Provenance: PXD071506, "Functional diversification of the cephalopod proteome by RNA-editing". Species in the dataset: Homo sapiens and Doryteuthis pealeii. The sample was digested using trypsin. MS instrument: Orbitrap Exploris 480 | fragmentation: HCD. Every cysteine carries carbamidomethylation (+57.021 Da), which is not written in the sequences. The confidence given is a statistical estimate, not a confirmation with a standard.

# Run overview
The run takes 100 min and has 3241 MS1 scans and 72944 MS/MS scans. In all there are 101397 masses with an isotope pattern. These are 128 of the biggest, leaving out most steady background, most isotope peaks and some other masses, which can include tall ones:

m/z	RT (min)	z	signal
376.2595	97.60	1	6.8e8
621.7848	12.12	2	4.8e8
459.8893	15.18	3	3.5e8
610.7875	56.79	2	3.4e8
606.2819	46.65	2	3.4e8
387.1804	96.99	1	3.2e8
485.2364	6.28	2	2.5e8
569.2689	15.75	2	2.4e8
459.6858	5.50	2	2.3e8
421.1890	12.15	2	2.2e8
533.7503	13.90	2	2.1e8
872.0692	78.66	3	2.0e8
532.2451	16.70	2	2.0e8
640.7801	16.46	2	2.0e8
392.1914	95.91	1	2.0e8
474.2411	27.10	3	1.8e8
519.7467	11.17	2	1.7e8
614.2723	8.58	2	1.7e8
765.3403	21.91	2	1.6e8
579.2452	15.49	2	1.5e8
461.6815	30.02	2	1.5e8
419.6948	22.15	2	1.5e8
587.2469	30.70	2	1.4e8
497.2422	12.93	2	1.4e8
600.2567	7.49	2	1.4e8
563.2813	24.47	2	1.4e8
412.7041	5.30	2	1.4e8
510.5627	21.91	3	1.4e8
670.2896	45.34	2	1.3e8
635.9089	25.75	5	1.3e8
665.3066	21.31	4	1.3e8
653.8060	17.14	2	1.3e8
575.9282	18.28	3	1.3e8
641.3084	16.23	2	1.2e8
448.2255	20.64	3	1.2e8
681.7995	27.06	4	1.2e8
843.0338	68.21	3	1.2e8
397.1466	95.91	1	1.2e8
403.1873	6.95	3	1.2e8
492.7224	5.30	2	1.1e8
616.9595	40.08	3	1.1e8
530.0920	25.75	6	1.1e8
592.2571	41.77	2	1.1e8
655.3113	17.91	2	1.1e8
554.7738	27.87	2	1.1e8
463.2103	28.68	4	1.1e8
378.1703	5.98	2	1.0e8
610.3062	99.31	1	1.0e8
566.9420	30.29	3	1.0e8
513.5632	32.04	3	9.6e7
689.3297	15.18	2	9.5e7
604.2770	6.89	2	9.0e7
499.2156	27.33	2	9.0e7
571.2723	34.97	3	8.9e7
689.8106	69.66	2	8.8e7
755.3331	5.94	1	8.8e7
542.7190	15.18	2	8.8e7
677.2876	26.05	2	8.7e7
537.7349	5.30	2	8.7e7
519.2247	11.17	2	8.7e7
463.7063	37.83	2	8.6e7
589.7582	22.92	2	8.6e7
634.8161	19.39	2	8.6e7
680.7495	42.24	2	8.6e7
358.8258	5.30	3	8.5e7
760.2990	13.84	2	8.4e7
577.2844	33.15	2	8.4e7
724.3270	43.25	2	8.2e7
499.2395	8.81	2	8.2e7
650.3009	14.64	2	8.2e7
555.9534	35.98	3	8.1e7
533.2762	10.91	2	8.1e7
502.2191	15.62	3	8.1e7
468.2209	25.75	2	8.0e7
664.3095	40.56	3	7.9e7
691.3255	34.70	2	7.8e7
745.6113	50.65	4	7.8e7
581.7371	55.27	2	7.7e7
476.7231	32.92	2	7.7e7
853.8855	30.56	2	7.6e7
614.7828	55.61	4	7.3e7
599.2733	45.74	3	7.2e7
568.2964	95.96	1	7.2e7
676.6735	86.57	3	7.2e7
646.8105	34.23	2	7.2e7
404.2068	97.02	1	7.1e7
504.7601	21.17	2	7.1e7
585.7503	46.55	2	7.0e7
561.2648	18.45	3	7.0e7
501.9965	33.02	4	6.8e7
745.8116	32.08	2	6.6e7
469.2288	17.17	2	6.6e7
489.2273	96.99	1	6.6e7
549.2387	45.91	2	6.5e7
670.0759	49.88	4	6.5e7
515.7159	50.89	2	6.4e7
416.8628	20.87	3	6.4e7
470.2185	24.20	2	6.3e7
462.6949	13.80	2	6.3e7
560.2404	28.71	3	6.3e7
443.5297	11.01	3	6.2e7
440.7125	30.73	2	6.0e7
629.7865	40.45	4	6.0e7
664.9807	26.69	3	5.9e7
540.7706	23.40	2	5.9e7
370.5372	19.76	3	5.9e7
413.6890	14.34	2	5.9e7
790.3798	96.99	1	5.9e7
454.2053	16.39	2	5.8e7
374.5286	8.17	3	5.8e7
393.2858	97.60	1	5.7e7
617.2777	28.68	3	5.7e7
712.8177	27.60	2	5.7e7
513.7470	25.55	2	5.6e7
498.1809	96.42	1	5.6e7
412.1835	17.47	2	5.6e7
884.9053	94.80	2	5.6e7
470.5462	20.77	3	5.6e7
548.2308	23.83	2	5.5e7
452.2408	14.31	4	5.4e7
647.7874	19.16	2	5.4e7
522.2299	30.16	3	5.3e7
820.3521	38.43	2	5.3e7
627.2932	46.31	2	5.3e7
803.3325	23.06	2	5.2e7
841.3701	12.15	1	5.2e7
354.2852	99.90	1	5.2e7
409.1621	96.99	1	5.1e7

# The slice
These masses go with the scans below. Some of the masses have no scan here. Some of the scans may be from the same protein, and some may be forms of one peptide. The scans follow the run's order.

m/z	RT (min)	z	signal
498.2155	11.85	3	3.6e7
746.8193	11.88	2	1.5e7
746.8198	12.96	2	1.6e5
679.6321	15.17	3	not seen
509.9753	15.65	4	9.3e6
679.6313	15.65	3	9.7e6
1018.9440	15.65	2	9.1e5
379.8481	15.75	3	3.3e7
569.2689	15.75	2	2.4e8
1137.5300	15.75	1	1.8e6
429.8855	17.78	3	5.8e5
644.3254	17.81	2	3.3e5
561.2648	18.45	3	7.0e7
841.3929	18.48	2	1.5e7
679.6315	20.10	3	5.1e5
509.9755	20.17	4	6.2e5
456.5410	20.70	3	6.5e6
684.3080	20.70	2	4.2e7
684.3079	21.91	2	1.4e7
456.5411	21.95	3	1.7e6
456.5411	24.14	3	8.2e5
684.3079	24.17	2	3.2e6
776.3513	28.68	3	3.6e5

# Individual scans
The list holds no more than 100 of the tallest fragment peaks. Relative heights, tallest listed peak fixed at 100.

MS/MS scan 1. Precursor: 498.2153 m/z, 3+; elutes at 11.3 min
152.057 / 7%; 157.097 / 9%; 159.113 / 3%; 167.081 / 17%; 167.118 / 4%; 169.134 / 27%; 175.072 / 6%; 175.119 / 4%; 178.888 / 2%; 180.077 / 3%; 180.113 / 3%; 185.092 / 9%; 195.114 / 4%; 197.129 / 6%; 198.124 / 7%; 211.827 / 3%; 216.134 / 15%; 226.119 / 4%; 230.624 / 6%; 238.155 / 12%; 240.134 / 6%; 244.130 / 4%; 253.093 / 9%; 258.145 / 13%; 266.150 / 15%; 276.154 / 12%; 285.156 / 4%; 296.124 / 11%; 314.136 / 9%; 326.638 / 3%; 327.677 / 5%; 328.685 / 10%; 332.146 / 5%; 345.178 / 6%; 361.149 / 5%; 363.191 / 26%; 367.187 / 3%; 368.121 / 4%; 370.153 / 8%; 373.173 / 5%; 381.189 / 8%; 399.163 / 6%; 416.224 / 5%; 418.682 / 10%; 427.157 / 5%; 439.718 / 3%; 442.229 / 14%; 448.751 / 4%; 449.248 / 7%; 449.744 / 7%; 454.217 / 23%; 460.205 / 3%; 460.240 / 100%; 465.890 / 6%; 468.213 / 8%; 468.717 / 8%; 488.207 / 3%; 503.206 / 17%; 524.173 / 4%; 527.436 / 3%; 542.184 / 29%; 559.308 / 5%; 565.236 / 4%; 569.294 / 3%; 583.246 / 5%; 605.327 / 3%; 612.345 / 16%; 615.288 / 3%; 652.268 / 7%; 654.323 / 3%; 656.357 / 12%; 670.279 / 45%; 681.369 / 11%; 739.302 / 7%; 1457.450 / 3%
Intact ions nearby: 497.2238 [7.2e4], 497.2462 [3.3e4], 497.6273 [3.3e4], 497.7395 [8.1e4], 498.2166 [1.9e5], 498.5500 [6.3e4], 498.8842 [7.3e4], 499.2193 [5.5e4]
Peak assignments:
276.154  y2
363.191  y3
460.240  y4
230.624  y4 2+
559.308  y5
656.357  y6
328.685  y6 2+
175.072  b2
427.157  b4
542.184  b5
670.279  b6
258.145  y2-H2O
345.178  y3-H2O
442.229  y4-H2O
524.173  b5-H2O
652.268  b6-H2O
326.638  b6-H2O 2+
739.302  b7-H3PO4
370.153  b7-H3PO4 2+
418.682  b8-H3PO4 2+
468.213  b9-H3PO4 2+
399.163  a4
157.097  PS-CO internal
167.081  PS-H2O internal
169.134  PV-CO internal
185.092  PS internal
197.129  PV internal
216.134  DK-CO internal
244.130  DK internal
253.093  DH internal
296.124  PSE-H2O internal
314.136  PSE internal
368.121  DHD internal
381.189  HDK internal
468.717  b9-H3PO4 2+ iso1
Candidate sequences:
1. SSDHDKS[Phospho]PVPSEK, 0.99
Source protein: Neurofilament protein (NF220, Q25388, Doryteuthis pealeii)

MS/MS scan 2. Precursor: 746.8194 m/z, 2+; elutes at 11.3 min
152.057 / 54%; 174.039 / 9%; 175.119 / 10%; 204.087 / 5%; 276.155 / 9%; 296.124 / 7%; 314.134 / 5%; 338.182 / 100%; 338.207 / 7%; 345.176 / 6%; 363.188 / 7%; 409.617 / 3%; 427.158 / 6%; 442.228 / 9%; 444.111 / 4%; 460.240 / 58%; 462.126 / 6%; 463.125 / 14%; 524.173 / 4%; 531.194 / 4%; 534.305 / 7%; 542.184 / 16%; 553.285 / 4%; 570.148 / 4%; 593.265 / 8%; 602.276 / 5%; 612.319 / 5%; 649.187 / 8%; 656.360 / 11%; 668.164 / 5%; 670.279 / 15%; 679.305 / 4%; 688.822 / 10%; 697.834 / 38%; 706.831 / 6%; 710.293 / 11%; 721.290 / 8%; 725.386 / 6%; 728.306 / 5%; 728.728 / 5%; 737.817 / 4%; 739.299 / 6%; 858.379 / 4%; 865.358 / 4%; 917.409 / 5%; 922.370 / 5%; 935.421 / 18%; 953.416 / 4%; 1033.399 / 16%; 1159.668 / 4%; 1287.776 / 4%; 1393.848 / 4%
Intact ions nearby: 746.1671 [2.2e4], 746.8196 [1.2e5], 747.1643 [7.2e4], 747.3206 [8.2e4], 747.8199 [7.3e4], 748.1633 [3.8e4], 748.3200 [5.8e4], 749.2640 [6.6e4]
The same neutral mass as scan 1, at another charge and at about the same time. The peaks in common include scan 1's b4, b5, b6, y2, y3, y4 and y6.
Peak assignments:
276.155  y2
363.188  y3
460.240  y4
656.360  y6
602.276  y10 2+
427.158  b4
542.184  b5
670.279  b6
1033.399  b9
345.176  y3-H2O
442.228  y4-H2O
725.386  y7-H3PO4
553.285  y10-H3PO4 2+
593.265  y10-H2O 2+
524.173  b5-H2O
739.299  b7-H3PO4
935.421  b9-H3PO4
697.834  precursor-H3PO4 2+
737.817  precursor-H2O 2+
296.124  PSE-H2O internal
314.134  PSE internal
Candidate sequences:
1. SSDHDKS[Phospho]PVPSEK, 0.99
Source protein: Neurofilament protein (NF220, Q25388, Doryteuthis pealeii)

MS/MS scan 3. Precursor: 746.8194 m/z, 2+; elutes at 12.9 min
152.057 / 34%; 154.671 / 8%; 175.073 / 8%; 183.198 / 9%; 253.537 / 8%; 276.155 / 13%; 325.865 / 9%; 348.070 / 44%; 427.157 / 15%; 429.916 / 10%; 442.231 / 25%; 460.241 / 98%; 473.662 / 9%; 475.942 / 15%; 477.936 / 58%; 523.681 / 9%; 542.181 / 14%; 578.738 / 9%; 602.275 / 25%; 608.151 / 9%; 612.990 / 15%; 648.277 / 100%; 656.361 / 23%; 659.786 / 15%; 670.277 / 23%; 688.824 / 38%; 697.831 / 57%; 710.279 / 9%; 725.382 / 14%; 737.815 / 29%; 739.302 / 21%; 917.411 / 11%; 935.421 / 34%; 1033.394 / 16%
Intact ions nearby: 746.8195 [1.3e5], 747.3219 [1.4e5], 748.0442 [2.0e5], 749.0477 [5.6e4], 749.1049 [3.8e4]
Same precursor as scan 2, but 2 min later. The peaks in common include that scan's b4, b5, b6, b9, y2, y4, y6 and y10 2+.
Peak assignments:
276.155  y2
460.241  y4
656.361  y6
602.275  y10 2+
659.786  y11 2+
175.073  b2
427.157  b4
542.181  b5
670.277  b6
1033.394  b9
442.231  y4-H2O
725.382  y7-H3PO4
739.302  b7-H3PO4
935.421  b9-H3PO4
697.831  precursor-H3PO4 2+
737.815  precursor-H2O 2+
Candidate sequences:
1. SSDHDKS[Phospho]PVPSEK, 0.99
Source protein: Neurofilament protein (NF220, Q25388, Doryteuthis pealeii)

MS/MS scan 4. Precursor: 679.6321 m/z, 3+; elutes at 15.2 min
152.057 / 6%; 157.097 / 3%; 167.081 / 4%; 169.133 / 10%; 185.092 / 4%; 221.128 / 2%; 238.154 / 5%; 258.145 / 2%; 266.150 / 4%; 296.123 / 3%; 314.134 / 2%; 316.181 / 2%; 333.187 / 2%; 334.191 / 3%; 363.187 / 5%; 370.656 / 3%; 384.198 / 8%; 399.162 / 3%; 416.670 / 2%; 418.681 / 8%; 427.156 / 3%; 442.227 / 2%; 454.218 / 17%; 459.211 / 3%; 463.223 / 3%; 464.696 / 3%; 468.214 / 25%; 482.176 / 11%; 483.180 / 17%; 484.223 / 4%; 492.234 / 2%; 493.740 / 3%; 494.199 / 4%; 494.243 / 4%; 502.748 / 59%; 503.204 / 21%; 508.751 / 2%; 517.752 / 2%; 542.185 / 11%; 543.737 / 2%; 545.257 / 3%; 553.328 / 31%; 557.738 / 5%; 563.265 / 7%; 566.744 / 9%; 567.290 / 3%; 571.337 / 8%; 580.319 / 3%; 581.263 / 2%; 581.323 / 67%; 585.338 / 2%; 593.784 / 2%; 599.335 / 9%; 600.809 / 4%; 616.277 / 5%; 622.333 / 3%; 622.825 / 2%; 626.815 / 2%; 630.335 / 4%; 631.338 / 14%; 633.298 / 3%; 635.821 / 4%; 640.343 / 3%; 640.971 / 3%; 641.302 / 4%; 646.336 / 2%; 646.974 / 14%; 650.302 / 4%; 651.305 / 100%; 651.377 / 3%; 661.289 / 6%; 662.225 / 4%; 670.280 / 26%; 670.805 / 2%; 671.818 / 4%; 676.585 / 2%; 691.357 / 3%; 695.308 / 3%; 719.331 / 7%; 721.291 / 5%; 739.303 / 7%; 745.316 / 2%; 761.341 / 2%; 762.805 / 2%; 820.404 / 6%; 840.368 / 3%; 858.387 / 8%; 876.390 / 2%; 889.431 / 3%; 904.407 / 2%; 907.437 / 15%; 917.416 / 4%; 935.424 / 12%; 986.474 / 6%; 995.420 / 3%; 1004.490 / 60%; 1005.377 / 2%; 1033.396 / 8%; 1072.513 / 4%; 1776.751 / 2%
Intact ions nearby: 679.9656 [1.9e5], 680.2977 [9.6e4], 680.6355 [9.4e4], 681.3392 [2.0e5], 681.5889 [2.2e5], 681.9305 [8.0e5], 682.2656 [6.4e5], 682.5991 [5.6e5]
Relative to scan 2, this peptide measures about 544.25 Da heavier. The peaks in common include scan 2's b4, b5, b6, b9 and y3. Moved by the same mass: that scan's y2 to 820.404 (y7 here), y4 to 1004.490 (y9 here).
Peak assignments:
363.187  y3
492.234  y4
563.265  y5
691.357  y6
820.404  y7
907.437  y8
454.218  y8 2+
1004.490  y9
502.748  y9 2+
600.809  y11 2+
427.156  b4
542.185  b5
670.280  b6
1033.396  b9
258.145  y2-H2O
545.257  y5-H2O
889.431  y8-H2O
986.474  y9-H2O
493.740  y9-H2O 2+
739.303  b7-H3PO4
418.681  b8-H3PO4 2+
935.424  b9-H3PO4
468.214  b9-H3PO4 2+
399.162  a4
646.974  precursor-H3PO4 3+
296.123  PSE-H2O internal
314.134  PSE internal
442.227  PSEK internal
Candidate sequences:
1. SSDHDKS[Phospho]PVPSEKAESEK, 0.99
Source protein: Neurofilament protein (NF220, Q25388, Doryteuthis pealeii)

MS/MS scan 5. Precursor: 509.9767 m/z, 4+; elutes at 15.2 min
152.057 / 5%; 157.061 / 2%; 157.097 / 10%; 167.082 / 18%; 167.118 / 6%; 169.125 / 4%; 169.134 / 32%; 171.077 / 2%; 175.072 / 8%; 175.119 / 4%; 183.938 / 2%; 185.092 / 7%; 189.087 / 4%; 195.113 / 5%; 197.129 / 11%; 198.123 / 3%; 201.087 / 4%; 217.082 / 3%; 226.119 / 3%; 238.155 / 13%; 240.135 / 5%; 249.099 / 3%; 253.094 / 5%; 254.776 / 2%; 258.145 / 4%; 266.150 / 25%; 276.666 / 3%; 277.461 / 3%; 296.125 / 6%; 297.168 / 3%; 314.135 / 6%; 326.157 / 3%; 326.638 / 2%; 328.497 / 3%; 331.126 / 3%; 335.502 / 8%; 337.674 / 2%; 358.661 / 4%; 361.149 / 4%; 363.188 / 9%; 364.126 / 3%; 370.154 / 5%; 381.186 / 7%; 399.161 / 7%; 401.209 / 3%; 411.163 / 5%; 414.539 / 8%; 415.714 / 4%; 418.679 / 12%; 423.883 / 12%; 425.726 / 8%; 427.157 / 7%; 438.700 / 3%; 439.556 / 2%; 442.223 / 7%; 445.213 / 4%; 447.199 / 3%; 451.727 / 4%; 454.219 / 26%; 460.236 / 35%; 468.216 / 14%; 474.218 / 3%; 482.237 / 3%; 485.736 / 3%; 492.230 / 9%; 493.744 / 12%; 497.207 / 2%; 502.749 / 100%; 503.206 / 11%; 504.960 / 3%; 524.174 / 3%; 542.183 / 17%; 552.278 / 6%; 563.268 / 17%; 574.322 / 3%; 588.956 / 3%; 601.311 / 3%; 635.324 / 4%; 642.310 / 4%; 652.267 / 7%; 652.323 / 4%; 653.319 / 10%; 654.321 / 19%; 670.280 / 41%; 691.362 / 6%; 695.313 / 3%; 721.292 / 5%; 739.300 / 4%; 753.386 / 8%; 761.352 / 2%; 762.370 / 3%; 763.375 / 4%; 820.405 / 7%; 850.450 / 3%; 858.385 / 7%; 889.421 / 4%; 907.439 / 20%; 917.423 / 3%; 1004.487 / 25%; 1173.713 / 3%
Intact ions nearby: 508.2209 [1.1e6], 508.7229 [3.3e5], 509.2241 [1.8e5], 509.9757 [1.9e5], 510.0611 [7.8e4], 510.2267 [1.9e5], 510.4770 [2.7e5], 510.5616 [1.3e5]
The same neutral mass as scan 4, at another charge and at about the same time. Recurring here: scan 4's y4, y5, y6, y7, y8, y8 2+, y9 and y9 2+.
Peak assignments:
363.188  y3
492.230  y4
563.268  y5
691.362  y6
820.405  y7
907.439  y8
454.219  y8 2+
1004.487  y9
502.749  y9 2+
335.502  y9 3+
552.278  y10 2+
175.072  b2
427.157  b4
542.183  b5
670.280  b6
258.145  y2-H2O
474.218  y4-H2O
337.674  y6-NH3 2+
889.421  y8-H2O
445.213  y8-H2O 2+
493.744  y9-H2O 2+
635.324  y12-H3PO4 2+
157.061  b2-H2O
524.174  b5-H2O
652.267  b6-H2O
326.638  b6-H2O 2+
739.300  b7-H3PO4
370.154  b7-H3PO4 2+
418.679  b8-H3PO4 2+
468.216  b9-H3PO4 2+
399.161  a4
157.097  PS-CO internal
167.082  PS-H2O internal
169.134  PV-CO internal
185.092  PS internal
189.087  SE-CO internal
197.129  PV internal
201.087  AE internal
217.082  SE internal
253.094  DH internal
296.125  PSE-H2O internal
314.135  PSE internal
364.126  S[Phospho]PV internal
381.186  HDK internal
642.310  PSEKAE internal
Candidate sequences:
1. SSDHDKS[Phospho]PVPSEKAESEK, 0.99
Source protein: Neurofilament protein (NF220, Q25388, Doryteuthis pealeii)

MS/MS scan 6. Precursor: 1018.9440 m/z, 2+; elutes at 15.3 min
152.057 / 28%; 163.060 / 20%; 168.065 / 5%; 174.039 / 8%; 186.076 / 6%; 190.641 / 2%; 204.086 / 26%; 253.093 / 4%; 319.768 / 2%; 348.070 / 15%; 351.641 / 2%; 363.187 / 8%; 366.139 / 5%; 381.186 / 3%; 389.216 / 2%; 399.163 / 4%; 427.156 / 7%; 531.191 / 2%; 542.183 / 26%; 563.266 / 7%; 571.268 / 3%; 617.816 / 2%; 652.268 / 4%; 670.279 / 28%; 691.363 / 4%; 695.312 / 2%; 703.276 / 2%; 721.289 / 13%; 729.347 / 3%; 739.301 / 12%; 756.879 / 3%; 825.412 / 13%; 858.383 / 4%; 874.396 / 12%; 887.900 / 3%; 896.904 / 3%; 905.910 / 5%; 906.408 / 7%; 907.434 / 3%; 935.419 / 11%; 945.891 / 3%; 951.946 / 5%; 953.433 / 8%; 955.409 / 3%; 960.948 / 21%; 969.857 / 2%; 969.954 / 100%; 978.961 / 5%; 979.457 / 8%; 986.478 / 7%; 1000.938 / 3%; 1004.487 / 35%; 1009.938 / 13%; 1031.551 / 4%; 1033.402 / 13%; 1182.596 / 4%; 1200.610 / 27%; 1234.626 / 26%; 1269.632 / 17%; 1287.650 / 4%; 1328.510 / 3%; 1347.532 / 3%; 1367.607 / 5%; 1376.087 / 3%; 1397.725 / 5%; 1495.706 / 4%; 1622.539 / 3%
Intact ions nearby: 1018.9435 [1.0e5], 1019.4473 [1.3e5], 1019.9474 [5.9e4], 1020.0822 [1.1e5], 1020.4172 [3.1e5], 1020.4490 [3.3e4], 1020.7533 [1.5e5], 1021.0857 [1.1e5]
Same neutral mass as scan 4, in a different charge state and at about the same time. Shared peaks include scan 4's b5, b6, b9, y3, y5, y6, y8 and y9.
Peak assignments:
363.187  y3
563.266  y5
691.363  y6
907.434  y8
1004.487  y9
1200.610  y11
1367.607  y12
1495.706  y13
874.396  y15 2+
427.156  b4
542.183  b5
670.279  b6
1033.402  b9
945.891  b17 2+
986.478  y9-H2O
1182.596  y11-H2O
1269.632  y12-H3PO4
1397.725  y13-H3PO4
756.879  y14-H3PO4 2+
825.412  y15-H3PO4 2+
652.268  b6-H2O
739.301  b7-H3PO4
935.419  b9-H3PO4
1328.510  b12-H2O
896.904  b17-H3PO4 2+
399.163  a4
969.954  precursor-H3PO4 2+
1009.938  precursor-H2O 2+
253.093  DH internal
381.186  HDK internal
Candidate sequences:
1. SSDHDKS[Phospho]PVPSEKAESEK, 0.99
Source protein: Neurofilament protein (NF220, Q25388, Doryteuthis pealeii)

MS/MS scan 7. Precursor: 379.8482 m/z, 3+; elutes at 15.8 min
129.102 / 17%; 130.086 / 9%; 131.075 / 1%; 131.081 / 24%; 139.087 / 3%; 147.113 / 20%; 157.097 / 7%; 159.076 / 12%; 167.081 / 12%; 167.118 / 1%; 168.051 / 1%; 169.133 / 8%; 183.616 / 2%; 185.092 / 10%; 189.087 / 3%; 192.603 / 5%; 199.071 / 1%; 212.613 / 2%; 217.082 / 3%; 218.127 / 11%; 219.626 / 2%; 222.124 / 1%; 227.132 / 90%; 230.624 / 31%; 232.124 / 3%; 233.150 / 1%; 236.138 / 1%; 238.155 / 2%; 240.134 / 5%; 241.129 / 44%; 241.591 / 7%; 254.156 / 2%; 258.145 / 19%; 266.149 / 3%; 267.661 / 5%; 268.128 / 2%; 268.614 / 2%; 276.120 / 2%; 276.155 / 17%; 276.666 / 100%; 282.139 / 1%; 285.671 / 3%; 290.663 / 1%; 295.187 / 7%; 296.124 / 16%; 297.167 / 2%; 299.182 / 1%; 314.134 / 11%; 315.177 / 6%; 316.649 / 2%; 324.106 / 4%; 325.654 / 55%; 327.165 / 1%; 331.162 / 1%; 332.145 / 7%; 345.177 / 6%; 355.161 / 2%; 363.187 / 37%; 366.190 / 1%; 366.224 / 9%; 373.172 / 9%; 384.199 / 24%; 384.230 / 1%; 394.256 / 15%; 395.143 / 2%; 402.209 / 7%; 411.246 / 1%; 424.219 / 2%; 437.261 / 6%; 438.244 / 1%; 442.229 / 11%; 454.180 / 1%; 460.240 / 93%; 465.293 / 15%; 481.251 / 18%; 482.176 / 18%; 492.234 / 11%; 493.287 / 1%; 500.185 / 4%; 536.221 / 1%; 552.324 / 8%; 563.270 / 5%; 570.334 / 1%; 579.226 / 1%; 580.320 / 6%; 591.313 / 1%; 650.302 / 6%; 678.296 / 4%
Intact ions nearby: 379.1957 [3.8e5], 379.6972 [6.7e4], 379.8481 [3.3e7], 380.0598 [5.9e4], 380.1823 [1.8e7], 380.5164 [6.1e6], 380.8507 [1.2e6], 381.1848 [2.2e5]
Peak assignments:
147.113  y1
276.155  y2
363.187  y3
460.240  y4
230.624  y4 2+
159.076  b2
315.177  b3
482.176  b4
241.591  b4 2+
579.226  b5
678.296  b6
129.102  y1-H2O
130.086  y1-NH3
258.145  y2-H2O
345.177  y3-H2O
442.229  y4-H2O
297.167  b3-H2O
384.199  b4-H3PO4
192.603  b4-H3PO4 2+
481.251  b5-H3PO4
241.129  b5-H3PO4 2+
580.320  b6-H3PO4
290.663  b6-H3PO4 2+
131.081  a2
454.180  a4
650.302  a6
157.097  PS-CO internal
167.081  PS-H2O internal
185.092  PS internal
189.087  SE-CO internal
199.071  SE-H2O internal
217.082  SE internal
296.124  PSE-H2O internal
314.134  PSE internal
324.106  RS[Phospho] internal
395.143  ARS[Phospho] internal
Candidate sequences:
1. SARS[Phospho]PVPSEK, 0.95
Source protein: Neurofilament protein (NF220, Q25388, Doryteuthis pealeii)

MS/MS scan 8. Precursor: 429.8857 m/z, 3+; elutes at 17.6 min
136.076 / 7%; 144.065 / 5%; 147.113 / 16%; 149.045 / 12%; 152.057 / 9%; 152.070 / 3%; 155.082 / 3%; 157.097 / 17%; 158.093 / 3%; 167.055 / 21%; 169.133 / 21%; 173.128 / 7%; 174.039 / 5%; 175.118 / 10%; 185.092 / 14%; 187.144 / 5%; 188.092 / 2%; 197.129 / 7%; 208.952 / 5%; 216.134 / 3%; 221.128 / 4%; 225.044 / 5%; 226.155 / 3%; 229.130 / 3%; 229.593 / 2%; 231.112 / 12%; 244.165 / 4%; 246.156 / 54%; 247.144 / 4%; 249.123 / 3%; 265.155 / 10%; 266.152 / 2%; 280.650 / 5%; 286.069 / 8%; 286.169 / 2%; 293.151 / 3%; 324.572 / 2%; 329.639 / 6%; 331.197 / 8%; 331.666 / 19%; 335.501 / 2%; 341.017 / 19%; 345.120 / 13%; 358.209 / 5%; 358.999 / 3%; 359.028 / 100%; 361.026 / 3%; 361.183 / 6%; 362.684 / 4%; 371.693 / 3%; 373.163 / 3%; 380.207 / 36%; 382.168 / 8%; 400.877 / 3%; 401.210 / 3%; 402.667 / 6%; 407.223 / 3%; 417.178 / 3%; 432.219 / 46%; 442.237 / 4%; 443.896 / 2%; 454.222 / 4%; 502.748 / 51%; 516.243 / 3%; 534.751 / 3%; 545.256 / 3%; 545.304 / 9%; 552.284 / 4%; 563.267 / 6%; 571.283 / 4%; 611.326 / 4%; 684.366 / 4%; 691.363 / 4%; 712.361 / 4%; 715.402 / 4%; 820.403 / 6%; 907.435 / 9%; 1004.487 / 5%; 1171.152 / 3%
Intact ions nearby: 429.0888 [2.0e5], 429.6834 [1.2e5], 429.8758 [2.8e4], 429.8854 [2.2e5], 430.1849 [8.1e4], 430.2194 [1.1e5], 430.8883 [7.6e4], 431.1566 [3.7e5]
Relative to scan 6, the neutral mass is about 749.24 Da lighter. Shared peaks include that scan's y5, y6, y8 and y9.
Peak assignments:
147.113  y1
563.267  y5
691.363  y6
820.403  y7
907.435  y8
454.222  y8 2+
1004.487  y9
502.748  y9 2+
335.501  y9 3+
552.284  y10 2+
400.877  y11 3+
185.092  b2
545.256  y5-H2O
266.152  b3-H2O
157.097  a2
401.210  y11 3+ iso1
Candidate sequences:
1. SPVPSEKAESEK, 0.99
Source protein: Neurofilament protein (NF220, Q25388, Doryteuthis pealeii)

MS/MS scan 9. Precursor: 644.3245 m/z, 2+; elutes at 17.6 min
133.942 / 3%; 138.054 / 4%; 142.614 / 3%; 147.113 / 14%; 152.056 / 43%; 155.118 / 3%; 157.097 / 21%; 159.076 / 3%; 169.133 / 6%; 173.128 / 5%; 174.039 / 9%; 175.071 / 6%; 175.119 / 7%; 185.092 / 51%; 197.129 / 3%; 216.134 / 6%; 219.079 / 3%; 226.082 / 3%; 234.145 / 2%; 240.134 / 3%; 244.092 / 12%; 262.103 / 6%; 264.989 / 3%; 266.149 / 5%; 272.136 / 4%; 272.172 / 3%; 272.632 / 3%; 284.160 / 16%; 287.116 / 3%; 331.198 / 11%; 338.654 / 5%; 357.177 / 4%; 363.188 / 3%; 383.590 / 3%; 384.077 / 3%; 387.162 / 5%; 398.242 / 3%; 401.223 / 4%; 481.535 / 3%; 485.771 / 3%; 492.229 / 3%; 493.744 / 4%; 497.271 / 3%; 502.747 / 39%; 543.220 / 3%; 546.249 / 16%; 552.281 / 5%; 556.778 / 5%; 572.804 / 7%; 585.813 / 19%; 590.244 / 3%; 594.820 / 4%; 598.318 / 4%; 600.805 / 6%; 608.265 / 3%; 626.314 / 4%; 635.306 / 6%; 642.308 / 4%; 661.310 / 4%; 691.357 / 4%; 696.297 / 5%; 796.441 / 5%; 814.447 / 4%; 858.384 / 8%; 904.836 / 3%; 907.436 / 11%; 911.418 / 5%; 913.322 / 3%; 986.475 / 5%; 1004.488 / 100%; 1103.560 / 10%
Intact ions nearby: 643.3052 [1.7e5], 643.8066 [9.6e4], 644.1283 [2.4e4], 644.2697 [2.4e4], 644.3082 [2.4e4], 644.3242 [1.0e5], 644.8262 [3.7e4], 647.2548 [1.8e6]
The same neutral mass as scan 8, at another charge and at about the same time. Shared peaks include scan 8's b2, y1, y6, y8, y9, y9 2+ and y10 2+.
Peak assignments:
147.113  y1
363.188  y3
492.229  y4
691.357  y6
907.436  y8
1004.488  y9
502.747  y9 2+
1103.560  y10
552.281  y10 2+
600.805  y11 2+
185.092  b2
284.160  b3
986.475  y9-H2O
493.744  y9-H2O 2+
266.149  b3-H2O
157.097  a2
169.133  PV-CO internal
197.129  PV internal
642.308  PSEKAE internal
Candidate sequences:
1. SPVPSEKAESEK, 0.98
Source protein: Neurofilament protein (NF220, Q25388, Doryteuthis pealeii)

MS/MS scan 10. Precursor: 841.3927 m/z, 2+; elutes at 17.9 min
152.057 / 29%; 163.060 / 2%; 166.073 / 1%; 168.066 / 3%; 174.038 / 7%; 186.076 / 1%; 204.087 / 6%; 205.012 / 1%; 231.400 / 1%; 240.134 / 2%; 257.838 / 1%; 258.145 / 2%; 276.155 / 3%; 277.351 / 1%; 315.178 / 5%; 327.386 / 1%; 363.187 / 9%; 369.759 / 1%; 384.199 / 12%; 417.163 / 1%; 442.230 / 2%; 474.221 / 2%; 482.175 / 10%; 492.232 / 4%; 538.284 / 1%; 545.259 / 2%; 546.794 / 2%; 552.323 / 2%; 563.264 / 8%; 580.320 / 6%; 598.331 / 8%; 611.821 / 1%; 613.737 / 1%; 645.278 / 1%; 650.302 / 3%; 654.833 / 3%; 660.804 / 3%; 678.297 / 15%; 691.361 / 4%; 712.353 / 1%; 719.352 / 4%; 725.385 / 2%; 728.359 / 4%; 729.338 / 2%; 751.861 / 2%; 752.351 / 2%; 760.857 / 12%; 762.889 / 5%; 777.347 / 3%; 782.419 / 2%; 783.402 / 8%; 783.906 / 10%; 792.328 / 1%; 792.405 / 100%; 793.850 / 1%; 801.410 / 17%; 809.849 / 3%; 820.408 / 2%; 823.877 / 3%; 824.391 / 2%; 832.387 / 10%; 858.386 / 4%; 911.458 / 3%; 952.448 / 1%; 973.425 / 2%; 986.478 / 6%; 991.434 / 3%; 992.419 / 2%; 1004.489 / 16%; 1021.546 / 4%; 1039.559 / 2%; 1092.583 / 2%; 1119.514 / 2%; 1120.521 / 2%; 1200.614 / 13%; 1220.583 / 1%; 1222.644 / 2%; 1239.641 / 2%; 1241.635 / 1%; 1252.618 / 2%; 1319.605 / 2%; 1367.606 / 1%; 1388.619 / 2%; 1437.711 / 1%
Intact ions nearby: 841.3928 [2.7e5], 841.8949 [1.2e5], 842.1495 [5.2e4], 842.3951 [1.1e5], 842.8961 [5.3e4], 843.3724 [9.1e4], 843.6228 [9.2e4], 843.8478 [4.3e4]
Relative to scan 7, the neutral mass is about 544.25 Da heavier. The peaks in common include scan 7's b3, b4, b6, y2 and y3. Moved by the same mass: scan 7's y1 to 691.361 (y6 here), y4 to 1004.489 (y9 here).
Peak assignments:
276.155  y2
363.187  y3
492.232  y4
563.264  y5
691.361  y6
820.408  y7
1004.489  y9
1200.614  y11
1367.606  y12
315.178  b3
482.175  b4
678.297  b6
991.434  b9
1119.514  b10
1319.605  b12
258.145  y2-H2O
474.221  y4-H2O
545.259  y5-H2O
986.478  y9-H2O
384.199  b4-H3PO4
580.320  b6-H3PO4
973.425  b9-H2O
1021.546  b10-H3PO4
1092.583  b11-H3PO4
546.794  b11-H3PO4 2+
1388.619  b13-H2O
654.833  b13-H3PO4 2+
1437.711  b14-H3PO4
719.352  b14-H3PO4 2+
650.302  a6
792.405  precursor-H3PO4 2+
832.387  precursor-H2O 2+
417.163  AESE internal
442.230  PSEK internal
1120.521  b10 iso1
Candidate sequences:
1. SARS[Phospho]PVPSEKAESEK, 0.99
Source protein: Neurofilament protein (NF220, Q25388, Doryteuthis pealeii)

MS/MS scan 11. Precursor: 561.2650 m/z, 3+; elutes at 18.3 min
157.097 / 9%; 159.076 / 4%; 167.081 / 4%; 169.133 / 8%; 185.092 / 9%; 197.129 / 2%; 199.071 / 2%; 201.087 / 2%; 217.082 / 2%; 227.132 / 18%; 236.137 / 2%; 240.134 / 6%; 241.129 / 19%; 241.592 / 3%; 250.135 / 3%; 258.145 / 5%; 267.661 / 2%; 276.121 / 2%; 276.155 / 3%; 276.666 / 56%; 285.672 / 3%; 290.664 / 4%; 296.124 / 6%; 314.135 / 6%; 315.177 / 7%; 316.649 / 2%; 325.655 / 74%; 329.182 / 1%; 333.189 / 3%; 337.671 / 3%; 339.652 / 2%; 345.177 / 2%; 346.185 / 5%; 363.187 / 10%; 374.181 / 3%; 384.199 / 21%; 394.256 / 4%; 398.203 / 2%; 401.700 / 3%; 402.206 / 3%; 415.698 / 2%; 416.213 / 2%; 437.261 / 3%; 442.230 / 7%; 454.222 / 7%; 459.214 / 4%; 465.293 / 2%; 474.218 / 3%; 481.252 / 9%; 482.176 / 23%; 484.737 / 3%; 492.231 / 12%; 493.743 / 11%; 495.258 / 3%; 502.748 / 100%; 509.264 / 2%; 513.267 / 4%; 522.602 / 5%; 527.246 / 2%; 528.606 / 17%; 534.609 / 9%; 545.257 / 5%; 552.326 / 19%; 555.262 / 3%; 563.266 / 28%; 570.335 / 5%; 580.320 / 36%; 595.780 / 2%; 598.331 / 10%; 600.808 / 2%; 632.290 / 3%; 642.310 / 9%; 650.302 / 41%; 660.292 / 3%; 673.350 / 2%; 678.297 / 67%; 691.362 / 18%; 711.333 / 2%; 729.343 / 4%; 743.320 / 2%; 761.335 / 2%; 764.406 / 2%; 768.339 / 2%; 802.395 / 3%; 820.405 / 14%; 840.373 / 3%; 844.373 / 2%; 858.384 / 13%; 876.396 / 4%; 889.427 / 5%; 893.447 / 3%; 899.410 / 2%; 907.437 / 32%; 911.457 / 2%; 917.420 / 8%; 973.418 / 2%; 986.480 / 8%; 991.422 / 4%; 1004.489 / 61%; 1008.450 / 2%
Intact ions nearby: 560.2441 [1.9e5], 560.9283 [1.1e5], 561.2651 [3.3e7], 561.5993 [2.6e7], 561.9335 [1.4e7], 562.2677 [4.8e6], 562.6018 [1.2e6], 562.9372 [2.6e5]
The same neutral mass as scan 10, at another charge and at about the same time. Shared peaks include scan 10's b9, y2, y3, y4, y5, y6, y7 and y9.
Peak assignments:
276.155  y2
363.187  y3
492.231  y4
563.266  y5
691.362  y6
346.185  y6 2+
820.405  y7
907.437  y8
454.222  y8 2+
1004.489  y9
502.748  y9 2+
600.808  y11 2+
159.076  b2
315.177  b3
482.176  b4
241.592  b4 2+
678.297  b6
339.652  b6 2+
991.422  b9
595.780  b11 2+
768.339  b14 2+
258.145  y2-H2O
345.177  y3-H2O
474.218  y4-H2O
545.257  y5-H2O
673.350  y6-H2O
337.671  y6-NH3 2+
802.395  y7-H2O
401.700  y7-H2O 2+
889.427  y8-H2O
986.480  y9-H2O
493.743  y9-H2O 2+
384.199  b4-H3PO4
481.252  b5-H3PO4
241.129  b5-H3PO4 2+
580.320  b6-H3PO4
290.664  b6-H3PO4 2+
764.406  b8-H3PO4
844.373  b8-H2O
893.447  b9-H3PO4
973.418  b9-H2O
650.302  a6
528.606  precursor-H3PO4 3+
555.262  precursor-H2O 3+
157.097  PS-CO internal
167.081  PS-H2O internal
169.133  PV-CO internal
185.092  PS internal
197.129  PV internal
199.071  SE-H2O internal
201.087  AE internal
217.082  SE internal
296.124  PSE-H2O internal
314.135  PSE internal
329.182  EKA internal
416.213  SEKA internal
442.230  PSEK internal
513.267  PSEKA internal
642.310  PSEKAE internal
Candidate sequences:
1. SARS[Phospho]PVPSEKAESEK, 0.99
Source protein: Neurofilament protein (NF220, Q25388, Doryteuthis pealeii)

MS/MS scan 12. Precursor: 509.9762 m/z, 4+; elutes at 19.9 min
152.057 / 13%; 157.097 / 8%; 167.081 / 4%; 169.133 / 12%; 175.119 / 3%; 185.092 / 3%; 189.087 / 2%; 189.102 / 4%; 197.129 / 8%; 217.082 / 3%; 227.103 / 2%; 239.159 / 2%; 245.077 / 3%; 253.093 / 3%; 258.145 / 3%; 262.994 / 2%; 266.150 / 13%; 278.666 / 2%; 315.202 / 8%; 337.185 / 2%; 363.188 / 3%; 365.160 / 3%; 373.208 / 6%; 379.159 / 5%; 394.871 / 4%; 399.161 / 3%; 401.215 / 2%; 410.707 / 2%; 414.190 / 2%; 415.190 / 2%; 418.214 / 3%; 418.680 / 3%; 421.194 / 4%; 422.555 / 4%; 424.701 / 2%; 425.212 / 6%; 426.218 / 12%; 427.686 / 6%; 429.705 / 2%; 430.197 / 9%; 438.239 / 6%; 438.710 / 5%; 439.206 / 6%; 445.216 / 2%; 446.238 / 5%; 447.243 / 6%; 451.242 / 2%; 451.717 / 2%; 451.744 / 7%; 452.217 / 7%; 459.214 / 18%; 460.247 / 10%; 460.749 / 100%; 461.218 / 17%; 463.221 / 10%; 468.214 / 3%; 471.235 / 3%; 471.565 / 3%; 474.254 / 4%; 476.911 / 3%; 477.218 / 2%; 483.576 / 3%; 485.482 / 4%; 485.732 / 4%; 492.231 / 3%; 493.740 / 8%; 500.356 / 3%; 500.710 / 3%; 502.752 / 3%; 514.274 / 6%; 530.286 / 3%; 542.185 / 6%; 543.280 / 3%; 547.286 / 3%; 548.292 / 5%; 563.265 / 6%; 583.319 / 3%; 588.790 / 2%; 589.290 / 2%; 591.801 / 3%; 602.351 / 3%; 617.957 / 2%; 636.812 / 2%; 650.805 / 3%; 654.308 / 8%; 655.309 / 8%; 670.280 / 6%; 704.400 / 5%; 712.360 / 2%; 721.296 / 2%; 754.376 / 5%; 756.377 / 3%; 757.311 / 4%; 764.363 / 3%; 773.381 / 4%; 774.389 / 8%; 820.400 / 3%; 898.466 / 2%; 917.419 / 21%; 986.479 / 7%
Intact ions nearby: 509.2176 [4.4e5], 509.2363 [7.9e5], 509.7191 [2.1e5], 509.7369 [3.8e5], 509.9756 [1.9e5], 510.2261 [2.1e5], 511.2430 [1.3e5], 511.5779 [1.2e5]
The same neutral mass as scan 4, at another charge, but 5 min later. A modification may sit on another residue here, which would move the fragments between the two sites. Recurring here: that scan's b5, b6, y3, y4, y5 and y7.
Peak assignments:
363.188  y3
492.231  y4
563.265  y5
820.400  y7
410.707  y7 2+
542.185  b5
670.280  b6
757.311  b7
379.159  b7 2+
427.686  b8 2+
477.218  b9 2+
258.145  y2-H2O
445.216  y8-H3PO4 2+
986.479  y9-H3PO4
493.740  y9-H3PO4 2+
543.280  y10-H3PO4 2+
591.801  y11-H3PO4 2+
418.680  b8-H2O 2+
468.214  b9-H2O 2+
485.482  precursor-H3PO4 4+
485.732  precursor-H3PO4 4+ iso1
Candidate sequences:
1. SSDHDKSPVPS[Phospho]EKAESEK, 0.90
Source protein: Neurofilament protein (NF220, Q25388, Doryteuthis pealeii)

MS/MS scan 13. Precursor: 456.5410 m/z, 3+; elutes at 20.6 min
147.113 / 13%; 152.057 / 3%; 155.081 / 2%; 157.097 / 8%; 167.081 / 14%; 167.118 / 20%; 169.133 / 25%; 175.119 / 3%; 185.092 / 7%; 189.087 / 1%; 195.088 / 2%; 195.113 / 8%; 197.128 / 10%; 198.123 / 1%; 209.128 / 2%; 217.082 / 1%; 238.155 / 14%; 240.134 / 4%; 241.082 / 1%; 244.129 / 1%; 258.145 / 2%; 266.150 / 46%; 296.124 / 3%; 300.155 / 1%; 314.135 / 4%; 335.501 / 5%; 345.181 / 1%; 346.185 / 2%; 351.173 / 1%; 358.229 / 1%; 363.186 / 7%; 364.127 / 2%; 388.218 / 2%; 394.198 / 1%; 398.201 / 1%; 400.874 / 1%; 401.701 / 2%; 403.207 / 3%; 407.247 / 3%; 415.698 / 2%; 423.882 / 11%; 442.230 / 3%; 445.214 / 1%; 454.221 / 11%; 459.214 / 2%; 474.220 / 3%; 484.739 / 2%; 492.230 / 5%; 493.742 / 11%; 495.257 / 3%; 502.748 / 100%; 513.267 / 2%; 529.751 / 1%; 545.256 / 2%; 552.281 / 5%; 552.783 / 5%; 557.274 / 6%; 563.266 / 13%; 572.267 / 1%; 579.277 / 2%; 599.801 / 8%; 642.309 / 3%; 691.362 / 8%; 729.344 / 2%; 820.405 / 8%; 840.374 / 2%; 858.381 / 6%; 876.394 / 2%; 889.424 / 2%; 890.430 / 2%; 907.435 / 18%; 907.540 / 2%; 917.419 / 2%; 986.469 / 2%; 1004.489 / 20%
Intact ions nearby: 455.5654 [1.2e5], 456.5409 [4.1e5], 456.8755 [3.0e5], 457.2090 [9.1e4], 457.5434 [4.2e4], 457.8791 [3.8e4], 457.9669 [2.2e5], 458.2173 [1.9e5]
Against scan 8, the neutral mass is about 79.97 Da heavier. Shared peaks include scan 8's y7, y8, y8 2+, y9, y9 2+, y9 3+, y10 2+ and y11 3+.
Peak assignments:
147.113  y1
363.186  y3
492.230  y4
563.266  y5
691.362  y6
346.185  y6 2+
820.405  y7
907.435  y8
454.221  y8 2+
1004.489  y9
502.748  y9 2+
335.501  y9 3+
552.281  y10 2+
400.874  y11 3+
364.127  b3
258.145  y2-H2O
474.220  y4-H2O
545.256  y5-H2O
401.701  y7-H2O 2+
889.424  y8-H2O
445.214  y8-H2O 2+
493.742  y9-H2O 2+
167.081  b2-H3PO4
266.150  b3-H3PO4
579.277  b6-H3PO4
858.381  b8-H2O
423.882  precursor-H3PO4 3+
157.097  PS-CO internal
169.133  PV-CO internal
185.092  PS internal
189.087  SE-CO internal
197.128  PV internal
217.082  SE internal
296.124  PSE-H2O internal
314.135  PSE internal
442.230  PSEK internal
513.267  PSEKA internal
642.309  PSEKAE internal
552.783  y10 2+ iso1
890.430  y8-H2O iso1
Candidate sequences:
1. S[Phospho]PVPSEKAESEK, 0.99
Source protein: Neurofilament protein (NF220, Q25388, Doryteuthis pealeii)

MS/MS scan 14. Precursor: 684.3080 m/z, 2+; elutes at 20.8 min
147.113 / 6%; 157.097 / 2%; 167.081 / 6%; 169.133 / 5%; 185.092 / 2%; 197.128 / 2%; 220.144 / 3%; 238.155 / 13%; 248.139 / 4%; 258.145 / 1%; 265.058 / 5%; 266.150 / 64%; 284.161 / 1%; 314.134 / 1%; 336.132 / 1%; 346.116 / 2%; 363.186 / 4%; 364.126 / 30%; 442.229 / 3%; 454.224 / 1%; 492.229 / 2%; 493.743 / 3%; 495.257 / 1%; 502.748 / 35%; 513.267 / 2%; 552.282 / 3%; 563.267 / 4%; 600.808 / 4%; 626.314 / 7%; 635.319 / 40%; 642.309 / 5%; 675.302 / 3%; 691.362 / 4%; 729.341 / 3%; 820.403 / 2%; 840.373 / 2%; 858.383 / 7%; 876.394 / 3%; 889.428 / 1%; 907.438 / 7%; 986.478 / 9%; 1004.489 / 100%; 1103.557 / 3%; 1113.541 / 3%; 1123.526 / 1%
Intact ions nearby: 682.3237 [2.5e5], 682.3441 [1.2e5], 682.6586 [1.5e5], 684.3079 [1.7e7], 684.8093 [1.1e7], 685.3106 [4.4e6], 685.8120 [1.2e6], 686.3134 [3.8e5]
The same neutral mass as scan 13, in a different charge state and at about the same time. Shared peaks include that scan's y5, y6, y7, y8, y8 2+, y9, y9 2+ and y10 2+.
Peak assignments:
147.113  y1
363.186  y3
492.229  y4
563.267  y5
691.362  y6
820.403  y7
907.438  y8
454.224  y8 2+
1004.489  y9
502.748  y9 2+
1103.557  y10
552.282  y10 2+
600.808  y11 2+
265.058  b2
364.126  b3
876.394  b8
258.145  y2-H2O
889.428  y8-H2O
986.478  y9-H2O
493.743  y9-H2O 2+
167.081  b2-H3PO4
266.150  b3-H3PO4
346.116  b3-H2O
858.383  b8-H2O
1123.526  b11-H3PO4
336.132  a3
635.319  precursor-H3PO4 2+
675.302  precursor-H2O 2+
157.097  PS-CO internal
169.133  PV-CO internal
185.092  PS internal
197.128  PV internal
284.161  VPS internal
314.134  PSE internal
442.229  PSEK internal
513.267  PSEKA internal
642.309  PSEKAE internal
Candidate sequences:
1. S[Phospho]PVPSEKAESEK, 0.99
Source protein: Neurofilament protein (NF220, Q25388, Doryteuthis pealeii)

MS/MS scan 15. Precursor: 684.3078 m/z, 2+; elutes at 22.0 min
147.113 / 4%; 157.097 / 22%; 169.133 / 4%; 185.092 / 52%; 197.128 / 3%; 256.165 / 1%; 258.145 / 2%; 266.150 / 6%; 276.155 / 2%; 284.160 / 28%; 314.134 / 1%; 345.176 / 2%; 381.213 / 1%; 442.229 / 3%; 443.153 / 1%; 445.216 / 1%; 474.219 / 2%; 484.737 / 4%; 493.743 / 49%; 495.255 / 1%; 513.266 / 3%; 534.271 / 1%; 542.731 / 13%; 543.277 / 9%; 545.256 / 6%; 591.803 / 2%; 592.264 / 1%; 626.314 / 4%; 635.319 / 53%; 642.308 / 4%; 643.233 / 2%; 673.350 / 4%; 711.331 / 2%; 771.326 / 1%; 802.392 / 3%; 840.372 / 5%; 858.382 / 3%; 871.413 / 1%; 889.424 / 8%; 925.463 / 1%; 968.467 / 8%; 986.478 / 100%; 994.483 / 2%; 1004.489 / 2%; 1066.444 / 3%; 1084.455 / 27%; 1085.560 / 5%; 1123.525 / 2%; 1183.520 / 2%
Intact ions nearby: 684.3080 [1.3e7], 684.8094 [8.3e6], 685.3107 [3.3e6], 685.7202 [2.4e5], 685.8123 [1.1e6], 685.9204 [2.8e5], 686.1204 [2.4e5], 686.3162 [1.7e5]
Against scan 8, the neutral mass is about 79.97 Da heavier. Recurring here: scan 8's b2 and y1. Moved by the same mass, divided by the ion's charge: that scan's y5 to 643.233, y6 to 771.326, y9 to 1084.455, y9 2+ to 542.731, y10 2+ to 592.264.
Peak assignments:
147.113  y1
276.155  y2
443.153  y3
643.233  y5
771.326  y6
1084.455  y9
542.731  y9 2+
1183.520  y10
592.264  y10 2+
185.092  b2
284.160  b3
381.213  b4
925.463  b9
258.145  y2-H2O
345.176  y3-H3PO4
474.219  y4-H3PO4
545.256  y5-H3PO4
673.350  y6-H3PO4
802.392  y7-H3PO4
889.424  y8-H3PO4
445.216  y8-H3PO4 2+
986.478  y9-H3PO4
1066.444  y9-H2O
493.743  y9-H3PO4 2+
543.277  y10-H3PO4 2+
591.803  y11-H3PO4 2+
266.150  b3-H2O
994.483  b10-H3PO4
1123.525  b11-H3PO4
157.097  a2
256.165  a3
635.319  precursor-H3PO4 2+
169.133  PV-CO internal
197.128  PV internal
314.134  PSE internal
442.229  PSEK internal
513.266  PSEKA internal
642.308  PSEKAE internal
Candidate sequences:
1. SPVPSEKAES[Phospho]EK, 0.99
Source protein: Neurofilament protein (NF220, Q25388, Doryteuthis pealeii)

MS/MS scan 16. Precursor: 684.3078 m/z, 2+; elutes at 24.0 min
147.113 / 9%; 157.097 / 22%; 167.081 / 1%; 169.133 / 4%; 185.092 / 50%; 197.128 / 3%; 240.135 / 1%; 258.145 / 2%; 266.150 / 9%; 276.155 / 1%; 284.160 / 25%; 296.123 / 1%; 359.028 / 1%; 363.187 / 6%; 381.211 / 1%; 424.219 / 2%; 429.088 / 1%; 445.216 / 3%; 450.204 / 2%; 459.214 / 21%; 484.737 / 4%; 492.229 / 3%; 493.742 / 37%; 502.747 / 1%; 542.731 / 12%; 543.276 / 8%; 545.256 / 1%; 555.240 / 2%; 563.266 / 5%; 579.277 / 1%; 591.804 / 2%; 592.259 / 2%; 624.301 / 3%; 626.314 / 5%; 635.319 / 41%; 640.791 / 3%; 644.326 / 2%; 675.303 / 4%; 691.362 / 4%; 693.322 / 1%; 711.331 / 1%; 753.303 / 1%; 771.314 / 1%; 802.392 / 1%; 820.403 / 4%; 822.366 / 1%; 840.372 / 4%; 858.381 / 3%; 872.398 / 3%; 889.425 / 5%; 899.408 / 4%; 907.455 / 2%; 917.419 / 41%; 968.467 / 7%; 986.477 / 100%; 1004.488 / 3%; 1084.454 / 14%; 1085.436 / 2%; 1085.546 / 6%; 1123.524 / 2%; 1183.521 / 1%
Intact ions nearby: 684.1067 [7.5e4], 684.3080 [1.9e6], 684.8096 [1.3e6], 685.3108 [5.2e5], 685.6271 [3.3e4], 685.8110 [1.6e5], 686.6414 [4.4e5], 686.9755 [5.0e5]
Same precursor as scan 15, but 2 min later. A modification may sit on another residue here, which would move the fragments between the two sites. Recurring here: that scan's b3, b4, y1, y2, y9, y9 2+, y10 and y10 2+.
Peak assignments:
147.113  y1
276.155  y2
363.187  y3
492.229  y4
563.266  y5
691.362  y6
820.403  y7
1084.454  y9
542.731  y9 2+
1183.521  y10
592.259  y10 2+
640.791  y11 2+
185.092  b2
284.160  b3
381.211  b4
258.145  y2-H2O
545.256  y5-H2O
802.392  y7-H2O
889.425  y8-H3PO4
445.216  y8-H3PO4 2+
986.477  y9-H3PO4
493.742  y9-H3PO4 2+
1085.546  y10-H3PO4
543.276  y10-H3PO4 2+
591.804  y11-H3PO4 2+
167.081  b2-H2O
266.150  b3-H2O
579.277  b6-H3PO4
858.381  b8-H2O
907.455  b9-H3PO4
1123.524  b11-H3PO4
157.097  a2
635.319  precursor-H3PO4 2+
675.303  precursor-H2O 2+
169.133  PV-CO internal
197.128  PV internal
Candidate sequences:
1. SPVPS[Phospho]EKAESEK, 0.99
Source protein: Neurofilament protein (NF220, Q25388, Doryteuthis pealeii)

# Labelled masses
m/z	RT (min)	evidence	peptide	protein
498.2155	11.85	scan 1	SSDHDKS[Phospho]PVPSEK	NF220
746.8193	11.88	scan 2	SSDHDKS[Phospho]PVPSEK	NF220
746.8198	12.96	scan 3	SSDHDKS[Phospho]PVPSEK	NF220
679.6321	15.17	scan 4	SSDHDKS[Phospho]PVPSEKAESEK	NF220
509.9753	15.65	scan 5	SSDHDKS[Phospho]PVPSEKAESEK	NF220
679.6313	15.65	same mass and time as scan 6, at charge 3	SSDHDKS[Phospho]PVPSEKAESEK	NF220
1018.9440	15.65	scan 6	SSDHDKS[Phospho]PVPSEKAESEK	NF220
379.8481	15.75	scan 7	SARS[Phospho]PVPSEK	NF220
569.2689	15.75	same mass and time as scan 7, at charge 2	SARS[Phospho]PVPSEK	NF220
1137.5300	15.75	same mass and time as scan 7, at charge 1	SARS[Phospho]PVPSEK	NF220
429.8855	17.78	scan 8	SPVPSEKAESEK	NF220
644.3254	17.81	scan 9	SPVPSEKAESEK	NF220
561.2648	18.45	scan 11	SARS[Phospho]PVPSEKAESEK	NF220
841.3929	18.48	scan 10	SARS[Phospho]PVPSEKAESEK	NF220
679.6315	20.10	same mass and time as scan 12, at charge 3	SSDHDKSPVPS[Phospho]EKAESEK	NF220
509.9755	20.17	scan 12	SSDHDKSPVPS[Phospho]EKAESEK	NF220
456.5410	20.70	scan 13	S[Phospho]PVPSEKAESEK	NF220
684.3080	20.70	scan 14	S[Phospho]PVPSEKAESEK	NF220
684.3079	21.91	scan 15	SPVPSEKAES[Phospho]EK	NF220
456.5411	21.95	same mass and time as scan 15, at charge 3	SPVPSEKAES[Phospho]EK	NF220
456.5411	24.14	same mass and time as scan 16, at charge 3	SPVPS[Phospho]EKAESEK	NF220
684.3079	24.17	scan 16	SPVPS[Phospho]EKAESEK	NF220
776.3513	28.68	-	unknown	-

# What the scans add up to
- Scans 1, 2, 3, 4, 5, 6, 7, 8, 9, 10, 11, 12, 13, 14, 15 and 16: 5 peptides of Neurofilament protein (NF220, Q25388, Doryteuthis pealeii). These scans cover residues 915-947 of its 1200 residues.